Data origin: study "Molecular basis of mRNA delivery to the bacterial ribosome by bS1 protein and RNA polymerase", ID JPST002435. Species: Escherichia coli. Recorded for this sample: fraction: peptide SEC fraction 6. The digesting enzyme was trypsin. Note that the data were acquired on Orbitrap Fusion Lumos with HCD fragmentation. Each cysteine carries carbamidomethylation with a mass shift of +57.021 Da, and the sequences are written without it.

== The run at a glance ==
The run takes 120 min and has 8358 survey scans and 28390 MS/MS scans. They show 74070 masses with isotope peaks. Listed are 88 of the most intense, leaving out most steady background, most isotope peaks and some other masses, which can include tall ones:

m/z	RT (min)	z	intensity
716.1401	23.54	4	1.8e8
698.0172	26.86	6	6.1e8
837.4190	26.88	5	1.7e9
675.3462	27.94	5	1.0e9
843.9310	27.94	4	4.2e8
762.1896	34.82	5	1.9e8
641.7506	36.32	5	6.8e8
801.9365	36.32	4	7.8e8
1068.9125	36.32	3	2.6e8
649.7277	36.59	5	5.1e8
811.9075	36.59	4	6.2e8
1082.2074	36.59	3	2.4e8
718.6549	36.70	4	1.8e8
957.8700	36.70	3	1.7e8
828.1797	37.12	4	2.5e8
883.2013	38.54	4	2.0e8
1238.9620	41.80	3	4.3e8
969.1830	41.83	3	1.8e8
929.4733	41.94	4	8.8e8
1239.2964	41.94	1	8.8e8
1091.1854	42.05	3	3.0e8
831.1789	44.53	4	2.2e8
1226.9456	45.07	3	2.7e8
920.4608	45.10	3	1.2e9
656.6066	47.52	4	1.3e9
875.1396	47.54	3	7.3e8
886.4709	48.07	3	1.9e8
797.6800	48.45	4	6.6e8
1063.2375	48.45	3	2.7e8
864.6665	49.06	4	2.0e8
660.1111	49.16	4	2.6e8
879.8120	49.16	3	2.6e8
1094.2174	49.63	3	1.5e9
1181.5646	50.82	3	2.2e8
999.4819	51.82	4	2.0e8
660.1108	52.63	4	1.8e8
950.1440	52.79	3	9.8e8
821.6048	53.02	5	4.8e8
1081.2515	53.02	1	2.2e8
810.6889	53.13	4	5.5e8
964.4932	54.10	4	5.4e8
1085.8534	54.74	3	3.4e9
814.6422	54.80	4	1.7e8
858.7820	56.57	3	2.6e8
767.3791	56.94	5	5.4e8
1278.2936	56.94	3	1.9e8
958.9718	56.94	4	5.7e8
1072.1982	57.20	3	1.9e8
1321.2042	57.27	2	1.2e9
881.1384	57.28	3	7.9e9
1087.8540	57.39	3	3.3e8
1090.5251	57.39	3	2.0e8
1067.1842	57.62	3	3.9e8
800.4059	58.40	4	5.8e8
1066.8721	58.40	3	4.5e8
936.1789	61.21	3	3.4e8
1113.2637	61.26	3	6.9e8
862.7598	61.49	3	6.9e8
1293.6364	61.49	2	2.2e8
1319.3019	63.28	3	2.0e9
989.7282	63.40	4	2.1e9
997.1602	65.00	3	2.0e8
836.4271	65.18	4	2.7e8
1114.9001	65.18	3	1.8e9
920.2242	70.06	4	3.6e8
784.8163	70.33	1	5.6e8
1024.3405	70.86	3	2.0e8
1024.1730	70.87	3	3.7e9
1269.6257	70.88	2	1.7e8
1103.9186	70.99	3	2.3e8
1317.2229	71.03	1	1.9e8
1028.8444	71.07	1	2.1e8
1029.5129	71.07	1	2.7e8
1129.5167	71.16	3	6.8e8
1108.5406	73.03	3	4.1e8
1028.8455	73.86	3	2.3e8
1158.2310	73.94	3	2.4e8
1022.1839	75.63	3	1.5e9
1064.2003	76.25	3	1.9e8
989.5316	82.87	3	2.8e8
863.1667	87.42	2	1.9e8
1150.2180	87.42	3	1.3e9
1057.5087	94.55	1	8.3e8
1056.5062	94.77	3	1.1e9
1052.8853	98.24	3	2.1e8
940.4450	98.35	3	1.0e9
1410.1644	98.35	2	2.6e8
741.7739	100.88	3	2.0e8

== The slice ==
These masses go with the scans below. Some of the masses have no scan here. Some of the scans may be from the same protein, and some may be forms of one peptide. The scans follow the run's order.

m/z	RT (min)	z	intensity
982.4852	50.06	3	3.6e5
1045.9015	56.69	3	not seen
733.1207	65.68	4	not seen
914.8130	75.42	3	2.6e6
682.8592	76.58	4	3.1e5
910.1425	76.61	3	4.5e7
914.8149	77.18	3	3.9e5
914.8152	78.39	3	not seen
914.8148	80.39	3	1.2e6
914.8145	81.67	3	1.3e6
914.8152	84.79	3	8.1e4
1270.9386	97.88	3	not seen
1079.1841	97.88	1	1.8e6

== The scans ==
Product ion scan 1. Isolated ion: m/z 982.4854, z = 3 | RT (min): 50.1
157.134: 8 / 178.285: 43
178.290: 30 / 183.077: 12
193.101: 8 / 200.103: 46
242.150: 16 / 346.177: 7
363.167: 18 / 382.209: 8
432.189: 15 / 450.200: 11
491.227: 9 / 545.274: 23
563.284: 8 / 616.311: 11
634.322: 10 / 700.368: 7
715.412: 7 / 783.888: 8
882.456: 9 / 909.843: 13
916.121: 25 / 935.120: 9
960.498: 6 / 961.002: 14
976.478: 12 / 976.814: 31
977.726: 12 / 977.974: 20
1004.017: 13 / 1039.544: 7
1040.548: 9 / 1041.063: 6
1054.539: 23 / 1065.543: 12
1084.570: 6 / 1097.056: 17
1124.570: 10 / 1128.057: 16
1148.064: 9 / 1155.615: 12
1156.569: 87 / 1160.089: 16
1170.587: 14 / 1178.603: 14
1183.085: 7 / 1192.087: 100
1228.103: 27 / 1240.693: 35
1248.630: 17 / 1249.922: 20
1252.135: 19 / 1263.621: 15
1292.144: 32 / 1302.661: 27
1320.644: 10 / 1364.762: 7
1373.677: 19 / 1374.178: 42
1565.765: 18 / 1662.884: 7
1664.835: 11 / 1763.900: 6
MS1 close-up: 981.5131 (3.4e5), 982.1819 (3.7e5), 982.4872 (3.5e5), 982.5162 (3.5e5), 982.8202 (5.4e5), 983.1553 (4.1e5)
Marked peaks: 183.077 is b2-17; 200.103 is b2; 242.150 is IAG internal; 363.167 is b3; 432.189 is b4-18; 450.200 is b4; 545.274 is b5-18; 563.284 is b5; 616.311 is b6-18; 634.322 is b6; 700.368 is y6; 882.456 is y17^2+; 916.121 is y27^3+; 960.498 is y19^2+; 961.002 is y19^2+ 13C; 976.478 is parent-18^3+; 976.814 is parent-17^3+; 1004.017 is y20^2+; 1054.539 is y21^2+; 1084.570 is y10; 1124.570 is y23-64^2+; 1128.057 is y22^2+; 1148.064 is y23-17^2+; 1155.615 is y11; 1156.569 is y23^2+; 1160.089 is y24-64^2+; 1183.085 is y24-18^2+; 1192.087 is y24^2+; 1248.630 is y25^2+; 1292.144 is y26^2+; 1373.677 is y27^2+; 1374.178 is y27^2+ 13C; 1565.765 is y15; 1664.835 is y16; 1763.900 is y17
Top candidate: AQYSIAGM(ox)TSGVVVGTDHAAEAITGFFTK (0.99)
Protein: NH(3)-dependent NAD(+) synthetase (nadE, Q8XDZ9)

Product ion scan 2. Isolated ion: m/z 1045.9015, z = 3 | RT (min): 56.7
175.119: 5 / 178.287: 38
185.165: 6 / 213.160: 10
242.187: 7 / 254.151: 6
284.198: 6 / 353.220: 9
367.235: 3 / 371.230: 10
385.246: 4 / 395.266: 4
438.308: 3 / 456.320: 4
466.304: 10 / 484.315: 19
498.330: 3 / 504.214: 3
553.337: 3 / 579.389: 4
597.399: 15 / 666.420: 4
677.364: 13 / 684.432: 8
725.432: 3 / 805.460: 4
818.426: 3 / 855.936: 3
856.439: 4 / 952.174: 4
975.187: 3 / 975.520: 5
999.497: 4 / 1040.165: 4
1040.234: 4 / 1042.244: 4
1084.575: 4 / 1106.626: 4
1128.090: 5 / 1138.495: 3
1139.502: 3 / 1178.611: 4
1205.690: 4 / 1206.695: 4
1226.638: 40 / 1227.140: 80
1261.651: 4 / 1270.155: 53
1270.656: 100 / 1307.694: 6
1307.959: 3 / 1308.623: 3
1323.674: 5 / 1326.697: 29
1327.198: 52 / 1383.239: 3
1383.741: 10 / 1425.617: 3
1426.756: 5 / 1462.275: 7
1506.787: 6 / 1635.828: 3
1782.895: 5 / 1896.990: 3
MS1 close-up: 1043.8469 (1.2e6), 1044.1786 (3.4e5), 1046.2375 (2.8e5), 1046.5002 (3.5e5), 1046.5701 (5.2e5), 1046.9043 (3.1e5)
Marked peaks: 175.119 is y1; 185.165 is a2; 213.160 is b2; 242.187 is LK internal; 284.198 is b3; 353.220 is b4-18; 371.230 is b4; 385.246 is ASLI internal; 456.320 is a5; 466.304 is b5-18; 484.315 is b5; 579.389 is b6-18; 597.399 is b6; 666.420 is b7-18; 677.364 is y5; 684.432 is b7; 805.460 is y6; 818.426 is y14^2+; 975.187 is y27^3+; 975.520 is y27^3+ 13C; 1040.234 is parent-17^3+; 1106.626 is y9; 1205.690 is y10; 1206.695 is y10 13C; 1226.638 is y22^2+; 1227.140 is y22^2+ 13C; 1261.651 is y23-17^2+; 1270.155 is y23^2+; 1270.656 is y23^2+ 13C; 1326.697 is y24^2+; 1327.198 is y24^2+ 13C; 1383.239 is y25^2+; 1426.756 is y26^2+; 1462.275 is y27^2+; 1506.787 is y13; 1635.828 is y14; 1782.895 is y15
Top candidate: IVASLISPTSGTLLFEGEDVSTLKPEIYR (0.99)
Protein: Probable iron export ATP-binding protein FetA (fetA, P77279)

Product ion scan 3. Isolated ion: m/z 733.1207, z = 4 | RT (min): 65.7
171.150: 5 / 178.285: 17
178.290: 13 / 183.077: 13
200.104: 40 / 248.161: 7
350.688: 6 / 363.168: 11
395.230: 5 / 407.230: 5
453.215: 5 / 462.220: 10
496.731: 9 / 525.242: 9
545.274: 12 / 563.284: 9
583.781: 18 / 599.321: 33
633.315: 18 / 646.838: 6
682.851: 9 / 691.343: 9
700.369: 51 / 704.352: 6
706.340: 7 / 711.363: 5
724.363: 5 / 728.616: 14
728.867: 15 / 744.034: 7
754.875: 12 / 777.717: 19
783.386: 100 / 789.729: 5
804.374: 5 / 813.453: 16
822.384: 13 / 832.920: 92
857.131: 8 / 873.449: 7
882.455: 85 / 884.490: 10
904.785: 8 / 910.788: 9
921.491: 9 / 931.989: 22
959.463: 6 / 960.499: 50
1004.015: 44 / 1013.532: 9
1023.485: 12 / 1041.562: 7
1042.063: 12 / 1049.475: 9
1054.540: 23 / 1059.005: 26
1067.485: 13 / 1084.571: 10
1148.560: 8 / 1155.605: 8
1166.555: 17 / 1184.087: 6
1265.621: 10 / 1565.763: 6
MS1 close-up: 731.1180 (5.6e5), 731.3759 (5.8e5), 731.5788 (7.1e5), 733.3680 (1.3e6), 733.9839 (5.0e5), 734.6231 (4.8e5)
Relative to scan 1, the neutral mass is about 15.98 Da lighter. The peaks in common include that scan's y6, y10, y11, y15, y17^2+, y19^2+, y20^2+ and y21^2+. Moved by the same mass, divided by the ion's charge: that scan's y24^2+ to 1184.087, y27^3+ to 910.788.
Marked peaks: 183.077 is b2-17; 200.104 is b2; 248.161 is y2; 350.688 is y6^2+; 363.168 is b3; 395.230 is y3; 407.230 is y7^2+; 453.215 is TGFF internal; 545.274 is b5-18; 563.284 is b5; 599.321 is y5; 646.838 is y12^2+; 691.343 is b7; 700.369 is y6; 704.352 is y13^2+; 728.616 is parent-18^4+; 728.867 is parent-17^4+; 754.875 is y14^2+; 783.386 is y15^2+; 789.729 is y24^3+; 804.374 is b8-18; 813.453 is y7; 822.384 is b8; 832.920 is y16^2+; 873.449 is y17-18^2+; 882.455 is y17^2+; 884.490 is y8; 910.788 is y27^3+; 931.989 is y18^2+; 960.499 is y19^2+; 1004.015 is y20^2+; 1013.532 is y9; 1023.485 is b21^2+; 1049.475 is b11-18; 1054.540 is y21^2+; 1059.005 is b22^2+; 1067.485 is b11; 1084.571 is y10; 1155.605 is y11; 1166.555 is b12; 1184.087 is y24^2+; 1265.621 is b13; 1565.763 is y15
Top candidate: AQYSIAGMTSGVVVGTDHAAEAITGFFTK (0.99)
Protein: NH(3)-dependent NAD(+) synthetase (nadE, Q8XDZ9)

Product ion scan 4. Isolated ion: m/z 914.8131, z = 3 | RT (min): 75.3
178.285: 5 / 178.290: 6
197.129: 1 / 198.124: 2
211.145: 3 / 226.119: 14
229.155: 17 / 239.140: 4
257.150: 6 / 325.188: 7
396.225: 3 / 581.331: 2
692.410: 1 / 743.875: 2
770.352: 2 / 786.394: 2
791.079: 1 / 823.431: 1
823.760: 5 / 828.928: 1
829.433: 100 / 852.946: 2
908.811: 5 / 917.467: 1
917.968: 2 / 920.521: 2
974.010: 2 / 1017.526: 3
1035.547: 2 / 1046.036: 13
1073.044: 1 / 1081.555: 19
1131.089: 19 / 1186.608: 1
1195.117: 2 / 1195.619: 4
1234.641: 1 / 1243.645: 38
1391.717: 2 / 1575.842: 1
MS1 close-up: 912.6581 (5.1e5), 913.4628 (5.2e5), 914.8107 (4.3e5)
Marked peaks: 198.124 is PQ-28 internal; 211.145 is IP internal; 226.119 is PQ internal; 229.155 is a2; 239.140 is b2-18; 257.150 is b2; 325.188 is PQV internal; 396.225 is PQVA internal; 581.331 is b5; 692.410 is y5; 829.433 is y22^3+; 852.946 is y14^2+; 908.811 is parent-18^3+; 917.467 is y15^2+; 917.968 is y15^2+ 13C; 920.521 is y7; 974.010 is y16^2+; 1017.526 is y17^2+; 1035.547 is y8; 1046.036 is y18^2+; 1073.044 is y19-17^2+; 1081.555 is y19^2+; 1131.089 is y20^2+; 1186.608 is y21-17^2+; 1195.117 is y21^2+; 1195.619 is y21^2+ 13C; 1234.641 is y22-18^2+; 1243.645 is y22^2+; 1391.717 is y11; 1575.842 is y13
Top candidate: E(me)IPQVAGSLEEALNELDLDREFLK (0.90)
Protein: Glutamine synthetase (glnA, P0A9C7)

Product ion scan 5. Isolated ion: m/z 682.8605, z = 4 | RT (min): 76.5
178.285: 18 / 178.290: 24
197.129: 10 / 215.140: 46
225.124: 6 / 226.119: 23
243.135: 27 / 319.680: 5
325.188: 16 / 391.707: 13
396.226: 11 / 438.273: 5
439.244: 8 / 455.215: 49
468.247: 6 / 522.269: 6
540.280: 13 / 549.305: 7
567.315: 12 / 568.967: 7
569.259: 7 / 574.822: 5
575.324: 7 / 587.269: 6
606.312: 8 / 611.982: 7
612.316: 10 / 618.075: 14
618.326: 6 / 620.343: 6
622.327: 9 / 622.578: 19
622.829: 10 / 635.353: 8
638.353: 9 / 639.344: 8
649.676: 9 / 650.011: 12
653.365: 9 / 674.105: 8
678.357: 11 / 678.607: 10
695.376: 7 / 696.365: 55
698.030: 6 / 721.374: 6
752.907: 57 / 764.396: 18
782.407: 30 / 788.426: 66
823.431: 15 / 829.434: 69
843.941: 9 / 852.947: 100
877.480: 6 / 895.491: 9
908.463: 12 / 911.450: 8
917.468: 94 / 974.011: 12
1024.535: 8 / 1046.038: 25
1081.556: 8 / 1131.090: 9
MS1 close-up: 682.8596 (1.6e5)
Against scan 4, this peptide measures about 14.00 Da lighter. The peaks in common include scan 4's y14^2+, y15^2+, y16^2+, y18^2+, y19^2+, y20^2+ and y22^3+. Shifted by that mass: scan 4's b5 to 567.315.
Marked peaks: 215.140 is a2; 225.124 is b2-18; 226.119 is PQ internal; 243.135 is b2; 325.188 is PQV internal; 396.226 is PQVA internal; 438.273 is IPQV internal; 468.247 is b4; 540.280 is PQVAGS internal; 549.305 is b5-18; 567.315 is b5; 568.967 is y14^3+; 574.822 is y9^2+; 575.324 is y9^2+ 13C; 611.982 is y15^3+; 612.316 is y15^3+ 13C; 620.343 is b6-18; 622.327 is y22^4+; 622.578 is y22^4+ 13C; 622.829 is y22^4+ 13C2; 638.353 is b6; 639.344 is y10^2+; 649.676 is y16^3+; 650.011 is y16^3+ 13C; 678.357 is parent-18^4+; 678.607 is parent-17^4+; 695.376 is b7; 696.365 is y11^2+; 721.374 is y19^3+; 752.907 is y12^2+; 764.396 is b8-18; 782.407 is b8; 788.426 is y13^2+; 829.434 is y22^3+; 843.941 is y14-18^2+; 852.947 is y14^2+; 877.480 is b9-18; 895.491 is b9; 908.463 is y15-18^2+; 917.468 is y15^2+; 974.011 is y16^2+; 1024.535 is b10; 1046.038 is y18^2+; 1081.556 is y19^2+; 1131.090 is y20^2+
Top candidate: EIPQVAGSLEEALNELDLDREFLK (0.99)
Protein: Glutamine synthetase (glnA, P0A9C7)

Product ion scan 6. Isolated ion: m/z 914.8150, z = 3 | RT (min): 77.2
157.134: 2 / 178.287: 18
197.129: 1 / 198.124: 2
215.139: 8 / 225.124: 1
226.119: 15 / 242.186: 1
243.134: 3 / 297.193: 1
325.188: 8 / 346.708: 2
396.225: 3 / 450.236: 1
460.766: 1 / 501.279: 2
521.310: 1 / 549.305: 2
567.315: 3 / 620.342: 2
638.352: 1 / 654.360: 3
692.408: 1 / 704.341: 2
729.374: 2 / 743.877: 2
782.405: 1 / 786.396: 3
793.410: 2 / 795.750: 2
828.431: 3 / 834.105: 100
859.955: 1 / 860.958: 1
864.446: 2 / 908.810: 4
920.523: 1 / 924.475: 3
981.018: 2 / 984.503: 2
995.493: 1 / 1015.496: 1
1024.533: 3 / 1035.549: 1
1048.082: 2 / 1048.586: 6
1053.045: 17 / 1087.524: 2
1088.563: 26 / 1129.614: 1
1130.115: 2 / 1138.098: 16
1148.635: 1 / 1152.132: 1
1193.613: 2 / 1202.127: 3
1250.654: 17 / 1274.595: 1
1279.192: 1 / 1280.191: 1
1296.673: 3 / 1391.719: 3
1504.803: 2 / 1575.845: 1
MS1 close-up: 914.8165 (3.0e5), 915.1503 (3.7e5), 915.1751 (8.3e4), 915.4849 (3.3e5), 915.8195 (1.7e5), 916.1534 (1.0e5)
The same precursor as scan 4, but 2 min later. A modification may sit on another residue here, which would move the fragments between the two sites. The peaks in common include scan 4's y5, y7, y8, y11 and y13.
Marked peaks: 215.139 is a2; 225.124 is b2-18; 242.186 is y2-18; 243.134 is b2; 325.188 is PQV internal; 346.708 is y5^2+; 396.225 is PQVA internal; 450.236 is b4-18; 460.766 is y7^2+; 549.305 is b5-18; 567.315 is b5; 620.342 is b6-18; 638.352 is b6; 692.408 is y5; 782.405 is b8; 834.105 is y22^3+; 859.955 is y14^2+; 908.810 is parent-18^3+; 920.523 is y7; 924.475 is y15^2+; 981.018 is y16^2+; 1024.533 is b10; 1035.549 is y8; 1053.045 is y18^2+; 1088.563 is y19^2+; 1138.098 is y20^2+; 1148.635 is y9; 1193.613 is y21-17^2+; 1202.127 is y21^2+; 1250.654 is y22^2+; 1391.719 is y11; 1504.803 is y12; 1575.845 is y13
Top candidate: EIPQVAGSLEE(me)ALNELDLDREFLK (0.70); alternatively EIPQVAGSLE(me)EALNELDLDREFLK (0.15)
Protein: Glutamine synthetase (glnA, P0A9C7)

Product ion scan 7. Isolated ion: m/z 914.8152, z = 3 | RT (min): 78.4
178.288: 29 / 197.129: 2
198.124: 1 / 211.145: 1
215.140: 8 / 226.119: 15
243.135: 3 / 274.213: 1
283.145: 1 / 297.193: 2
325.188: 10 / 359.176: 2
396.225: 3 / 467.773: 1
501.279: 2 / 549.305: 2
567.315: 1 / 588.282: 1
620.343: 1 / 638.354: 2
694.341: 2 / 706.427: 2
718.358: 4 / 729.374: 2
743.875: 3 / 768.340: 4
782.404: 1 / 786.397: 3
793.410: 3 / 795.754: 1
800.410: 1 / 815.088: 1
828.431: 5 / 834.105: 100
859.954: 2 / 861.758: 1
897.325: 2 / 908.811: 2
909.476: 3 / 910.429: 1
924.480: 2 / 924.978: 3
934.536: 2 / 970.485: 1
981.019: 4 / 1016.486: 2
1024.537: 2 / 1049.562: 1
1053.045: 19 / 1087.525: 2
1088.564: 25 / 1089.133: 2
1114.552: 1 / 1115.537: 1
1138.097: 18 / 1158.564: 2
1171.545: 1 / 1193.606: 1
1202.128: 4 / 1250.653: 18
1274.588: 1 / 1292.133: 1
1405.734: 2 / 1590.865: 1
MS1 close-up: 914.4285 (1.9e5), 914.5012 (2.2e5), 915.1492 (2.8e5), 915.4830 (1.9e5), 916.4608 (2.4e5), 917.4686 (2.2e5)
Marked peaks: none
Top candidate: not identified

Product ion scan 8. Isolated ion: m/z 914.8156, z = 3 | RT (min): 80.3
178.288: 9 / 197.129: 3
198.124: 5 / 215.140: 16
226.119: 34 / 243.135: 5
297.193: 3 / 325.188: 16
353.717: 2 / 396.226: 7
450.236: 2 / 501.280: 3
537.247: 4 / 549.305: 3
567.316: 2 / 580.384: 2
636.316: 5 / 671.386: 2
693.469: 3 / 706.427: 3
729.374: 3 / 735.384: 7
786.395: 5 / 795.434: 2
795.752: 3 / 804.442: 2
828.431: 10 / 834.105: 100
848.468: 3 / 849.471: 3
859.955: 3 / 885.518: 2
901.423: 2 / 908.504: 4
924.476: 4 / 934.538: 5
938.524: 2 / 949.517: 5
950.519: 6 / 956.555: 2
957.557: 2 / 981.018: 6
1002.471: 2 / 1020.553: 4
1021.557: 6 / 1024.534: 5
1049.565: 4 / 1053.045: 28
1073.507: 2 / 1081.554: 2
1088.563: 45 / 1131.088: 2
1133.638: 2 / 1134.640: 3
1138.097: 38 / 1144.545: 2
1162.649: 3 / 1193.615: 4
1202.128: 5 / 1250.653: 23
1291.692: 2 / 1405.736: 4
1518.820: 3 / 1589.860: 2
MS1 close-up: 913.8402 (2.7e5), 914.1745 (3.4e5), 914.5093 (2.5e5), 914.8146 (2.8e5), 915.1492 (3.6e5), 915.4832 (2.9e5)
Relative to scan 5, the neutral mass is about 14.01 Da heavier. Recurring here: that scan's b2, b5 and b10. Shifted by that mass, divided by the ion's charge: scan 5's y13^2+ to 795.434, y14^2+ to 859.955, y15^2+ to 924.476, y16^2+ to 981.018, y18^2+ to 1053.045.
Marked peaks: 198.124 is PQ-28 internal; 215.140 is a2; 226.119 is PQ internal; 243.135 is b2; 325.188 is PQV internal; 353.717 is y5^2+; 396.226 is PQVA internal; 450.236 is b4-18; 549.305 is b5-18; 567.316 is b5; 706.427 is y5; 795.434 is y13^2+; 834.105 is y22^3+; 859.955 is y14^2+; 924.476 is y15^2+; 934.538 is y7; 981.018 is y16^2+; 1024.534 is b10; 1049.565 is y8; 1053.045 is y18^2+; 1088.563 is y19^2+; 1138.097 is y20^2+; 1162.649 is y9; 1193.615 is y21-17^2+; 1202.128 is y21^2+; 1250.653 is y22^2+; 1291.692 is y10; 1405.736 is y11; 1518.820 is y12; 1589.860 is y13
Top candidate: EIPQVAGSLEEALNELDLDRE(me)FLK (0.60); alternatively EIPQVAGSLEEALNELDLDR(me)EFLK (0.30); alternatively none of these (0.10)
Protein: Glutamine synthetase (glnA, P0A9C7)

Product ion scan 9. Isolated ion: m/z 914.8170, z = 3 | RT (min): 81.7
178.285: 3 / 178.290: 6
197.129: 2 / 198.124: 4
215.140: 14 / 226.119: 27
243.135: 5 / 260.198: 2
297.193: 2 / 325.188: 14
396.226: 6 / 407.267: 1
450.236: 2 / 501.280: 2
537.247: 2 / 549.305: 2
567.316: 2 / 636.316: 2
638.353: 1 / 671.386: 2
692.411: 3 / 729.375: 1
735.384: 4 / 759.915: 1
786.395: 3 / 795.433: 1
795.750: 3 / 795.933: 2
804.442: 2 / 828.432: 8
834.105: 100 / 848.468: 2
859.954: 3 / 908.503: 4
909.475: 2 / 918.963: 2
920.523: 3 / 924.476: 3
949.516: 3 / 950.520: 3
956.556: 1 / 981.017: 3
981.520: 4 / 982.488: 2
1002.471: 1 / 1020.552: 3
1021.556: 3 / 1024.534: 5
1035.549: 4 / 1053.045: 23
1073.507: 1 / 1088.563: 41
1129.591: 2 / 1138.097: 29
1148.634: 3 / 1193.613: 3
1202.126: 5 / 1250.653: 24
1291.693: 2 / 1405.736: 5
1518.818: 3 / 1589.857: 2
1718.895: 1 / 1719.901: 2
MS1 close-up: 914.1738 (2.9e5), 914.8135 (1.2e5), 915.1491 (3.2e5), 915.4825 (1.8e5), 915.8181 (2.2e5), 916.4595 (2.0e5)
The same precursor as scan 4, but 6 min later. A modification may sit on another residue here, which would move the fragments between the two sites. The peaks in common include scan 4's y5, y7 and y8.
Marked peaks: 198.124 is PQ-28 internal; 215.140 is a2; 226.119 is PQ internal; 243.135 is b2; 260.198 is y2; 325.188 is PQV internal; 396.226 is PQVA internal; 407.267 is y3; 450.236 is b4-18; 549.305 is b5-18; 567.316 is b5; 638.353 is b6; 692.411 is y5; 759.915 is y12^2+; 795.433 is y13^2+; 795.933 is y13^2+ 13C; 834.105 is y22^3+; 859.954 is y14^2+; 920.523 is y7; 924.476 is y15^2+; 981.017 is y16^2+; 981.520 is y16^2+ 13C; 1024.534 is b10; 1035.549 is y8; 1053.045 is y18^2+; 1088.563 is y19^2+; 1129.591 is y20-17^2+; 1138.097 is y20^2+; 1148.634 is y9; 1193.613 is y21-17^2+; 1202.126 is y21^2+; 1250.653 is y22^2+; 1291.693 is y10; 1405.736 is y11; 1518.818 is y12; 1589.857 is y13; 1718.895 is y14; 1719.901 is y14 13C
Top candidate: EIPQVAGSLEEALNE(me)LDLDREFLK (0.90)
Protein: Glutamine synthetase (glnA, P0A9C7)

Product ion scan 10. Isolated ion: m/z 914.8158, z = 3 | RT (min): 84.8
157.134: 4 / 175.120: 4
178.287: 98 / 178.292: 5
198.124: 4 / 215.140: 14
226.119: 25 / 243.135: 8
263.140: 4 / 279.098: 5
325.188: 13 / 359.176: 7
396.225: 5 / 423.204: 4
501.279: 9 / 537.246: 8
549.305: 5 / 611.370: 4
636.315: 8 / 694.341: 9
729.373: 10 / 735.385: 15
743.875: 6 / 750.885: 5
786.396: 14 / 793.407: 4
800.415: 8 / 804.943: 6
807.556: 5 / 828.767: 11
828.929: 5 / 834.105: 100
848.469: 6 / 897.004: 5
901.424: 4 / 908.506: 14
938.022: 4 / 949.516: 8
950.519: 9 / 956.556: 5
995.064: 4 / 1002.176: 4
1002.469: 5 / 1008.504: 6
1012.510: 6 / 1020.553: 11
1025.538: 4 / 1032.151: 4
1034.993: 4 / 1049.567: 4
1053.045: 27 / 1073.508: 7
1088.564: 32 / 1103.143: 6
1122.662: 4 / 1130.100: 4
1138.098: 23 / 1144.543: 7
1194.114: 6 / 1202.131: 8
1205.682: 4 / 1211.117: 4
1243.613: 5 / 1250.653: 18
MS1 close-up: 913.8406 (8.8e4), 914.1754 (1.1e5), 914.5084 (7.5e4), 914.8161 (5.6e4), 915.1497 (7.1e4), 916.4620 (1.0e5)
Marked peaks: none
Top candidate: unknown

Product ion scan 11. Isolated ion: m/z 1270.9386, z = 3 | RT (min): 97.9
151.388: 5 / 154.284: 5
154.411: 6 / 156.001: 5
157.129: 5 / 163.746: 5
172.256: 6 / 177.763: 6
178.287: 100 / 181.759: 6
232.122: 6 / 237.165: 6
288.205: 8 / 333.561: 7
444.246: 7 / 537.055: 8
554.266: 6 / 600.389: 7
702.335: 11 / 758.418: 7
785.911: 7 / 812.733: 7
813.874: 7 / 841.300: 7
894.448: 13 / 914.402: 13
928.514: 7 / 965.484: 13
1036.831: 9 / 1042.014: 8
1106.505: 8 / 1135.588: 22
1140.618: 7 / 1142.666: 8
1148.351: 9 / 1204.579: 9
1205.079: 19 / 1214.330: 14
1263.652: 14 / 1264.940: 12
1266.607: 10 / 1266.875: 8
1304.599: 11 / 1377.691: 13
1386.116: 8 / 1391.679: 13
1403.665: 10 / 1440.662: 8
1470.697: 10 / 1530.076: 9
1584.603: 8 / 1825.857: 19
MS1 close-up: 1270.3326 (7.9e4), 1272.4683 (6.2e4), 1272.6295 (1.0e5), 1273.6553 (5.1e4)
Marked peaks: 894.448 is y8; 914.402 is b8; 965.484 is y9; 1135.588 is y11; 1204.579 is y24^2+; 1205.079 is y24^2+ 13C; 1263.652 is y13; 1264.940 is parent-18^3+; 1304.599 is b11; 1377.691 is y14; 1403.665 is b12
Top candidate: EAQAAQWELNYVALDGNIGCMVNGAGLAMGTMDIVK (0.60); alternatively none of these (0.40)
Protein: Succinate--CoA ligase [ADP-forming] subunit beta (sucC, P0A838), if the peptide is right

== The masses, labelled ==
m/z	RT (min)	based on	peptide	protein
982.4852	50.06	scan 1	AQYSIAGM(ox)TSGVVVGTDHAAEAITGFFTK	nadE
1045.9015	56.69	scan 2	IVASLISPTSGTLLFEGEDVSTLKPEIYR	fetA
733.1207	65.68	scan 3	AQYSIAGMTSGVVVGTDHAAEAITGFFTK	nadE
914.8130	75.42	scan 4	E(me)IPQVAGSLEEALNELDLDREFLK	glnA
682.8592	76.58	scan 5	EIPQVAGSLEEALNELDLDREFLK	glnA
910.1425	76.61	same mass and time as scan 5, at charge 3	EIPQVAGSLEEALNELDLDREFLK	glnA
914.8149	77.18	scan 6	EIPQVAGSLEE(me)ALNELDLDREFLK (site uncertain)	glnA
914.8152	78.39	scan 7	unassigned	-
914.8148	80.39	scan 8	EIPQVAGSLEEALNELDLDRE(me)FLK (site uncertain)	glnA
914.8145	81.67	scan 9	EIPQVAGSLEEALNE(me)LDLDREFLK	glnA
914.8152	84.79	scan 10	unassigned	-
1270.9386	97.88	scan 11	EAQAAQWELNYVALDGNIGCMVNGAGLAMGTMDIVK (uncertain)	sucC, if the peptide is right
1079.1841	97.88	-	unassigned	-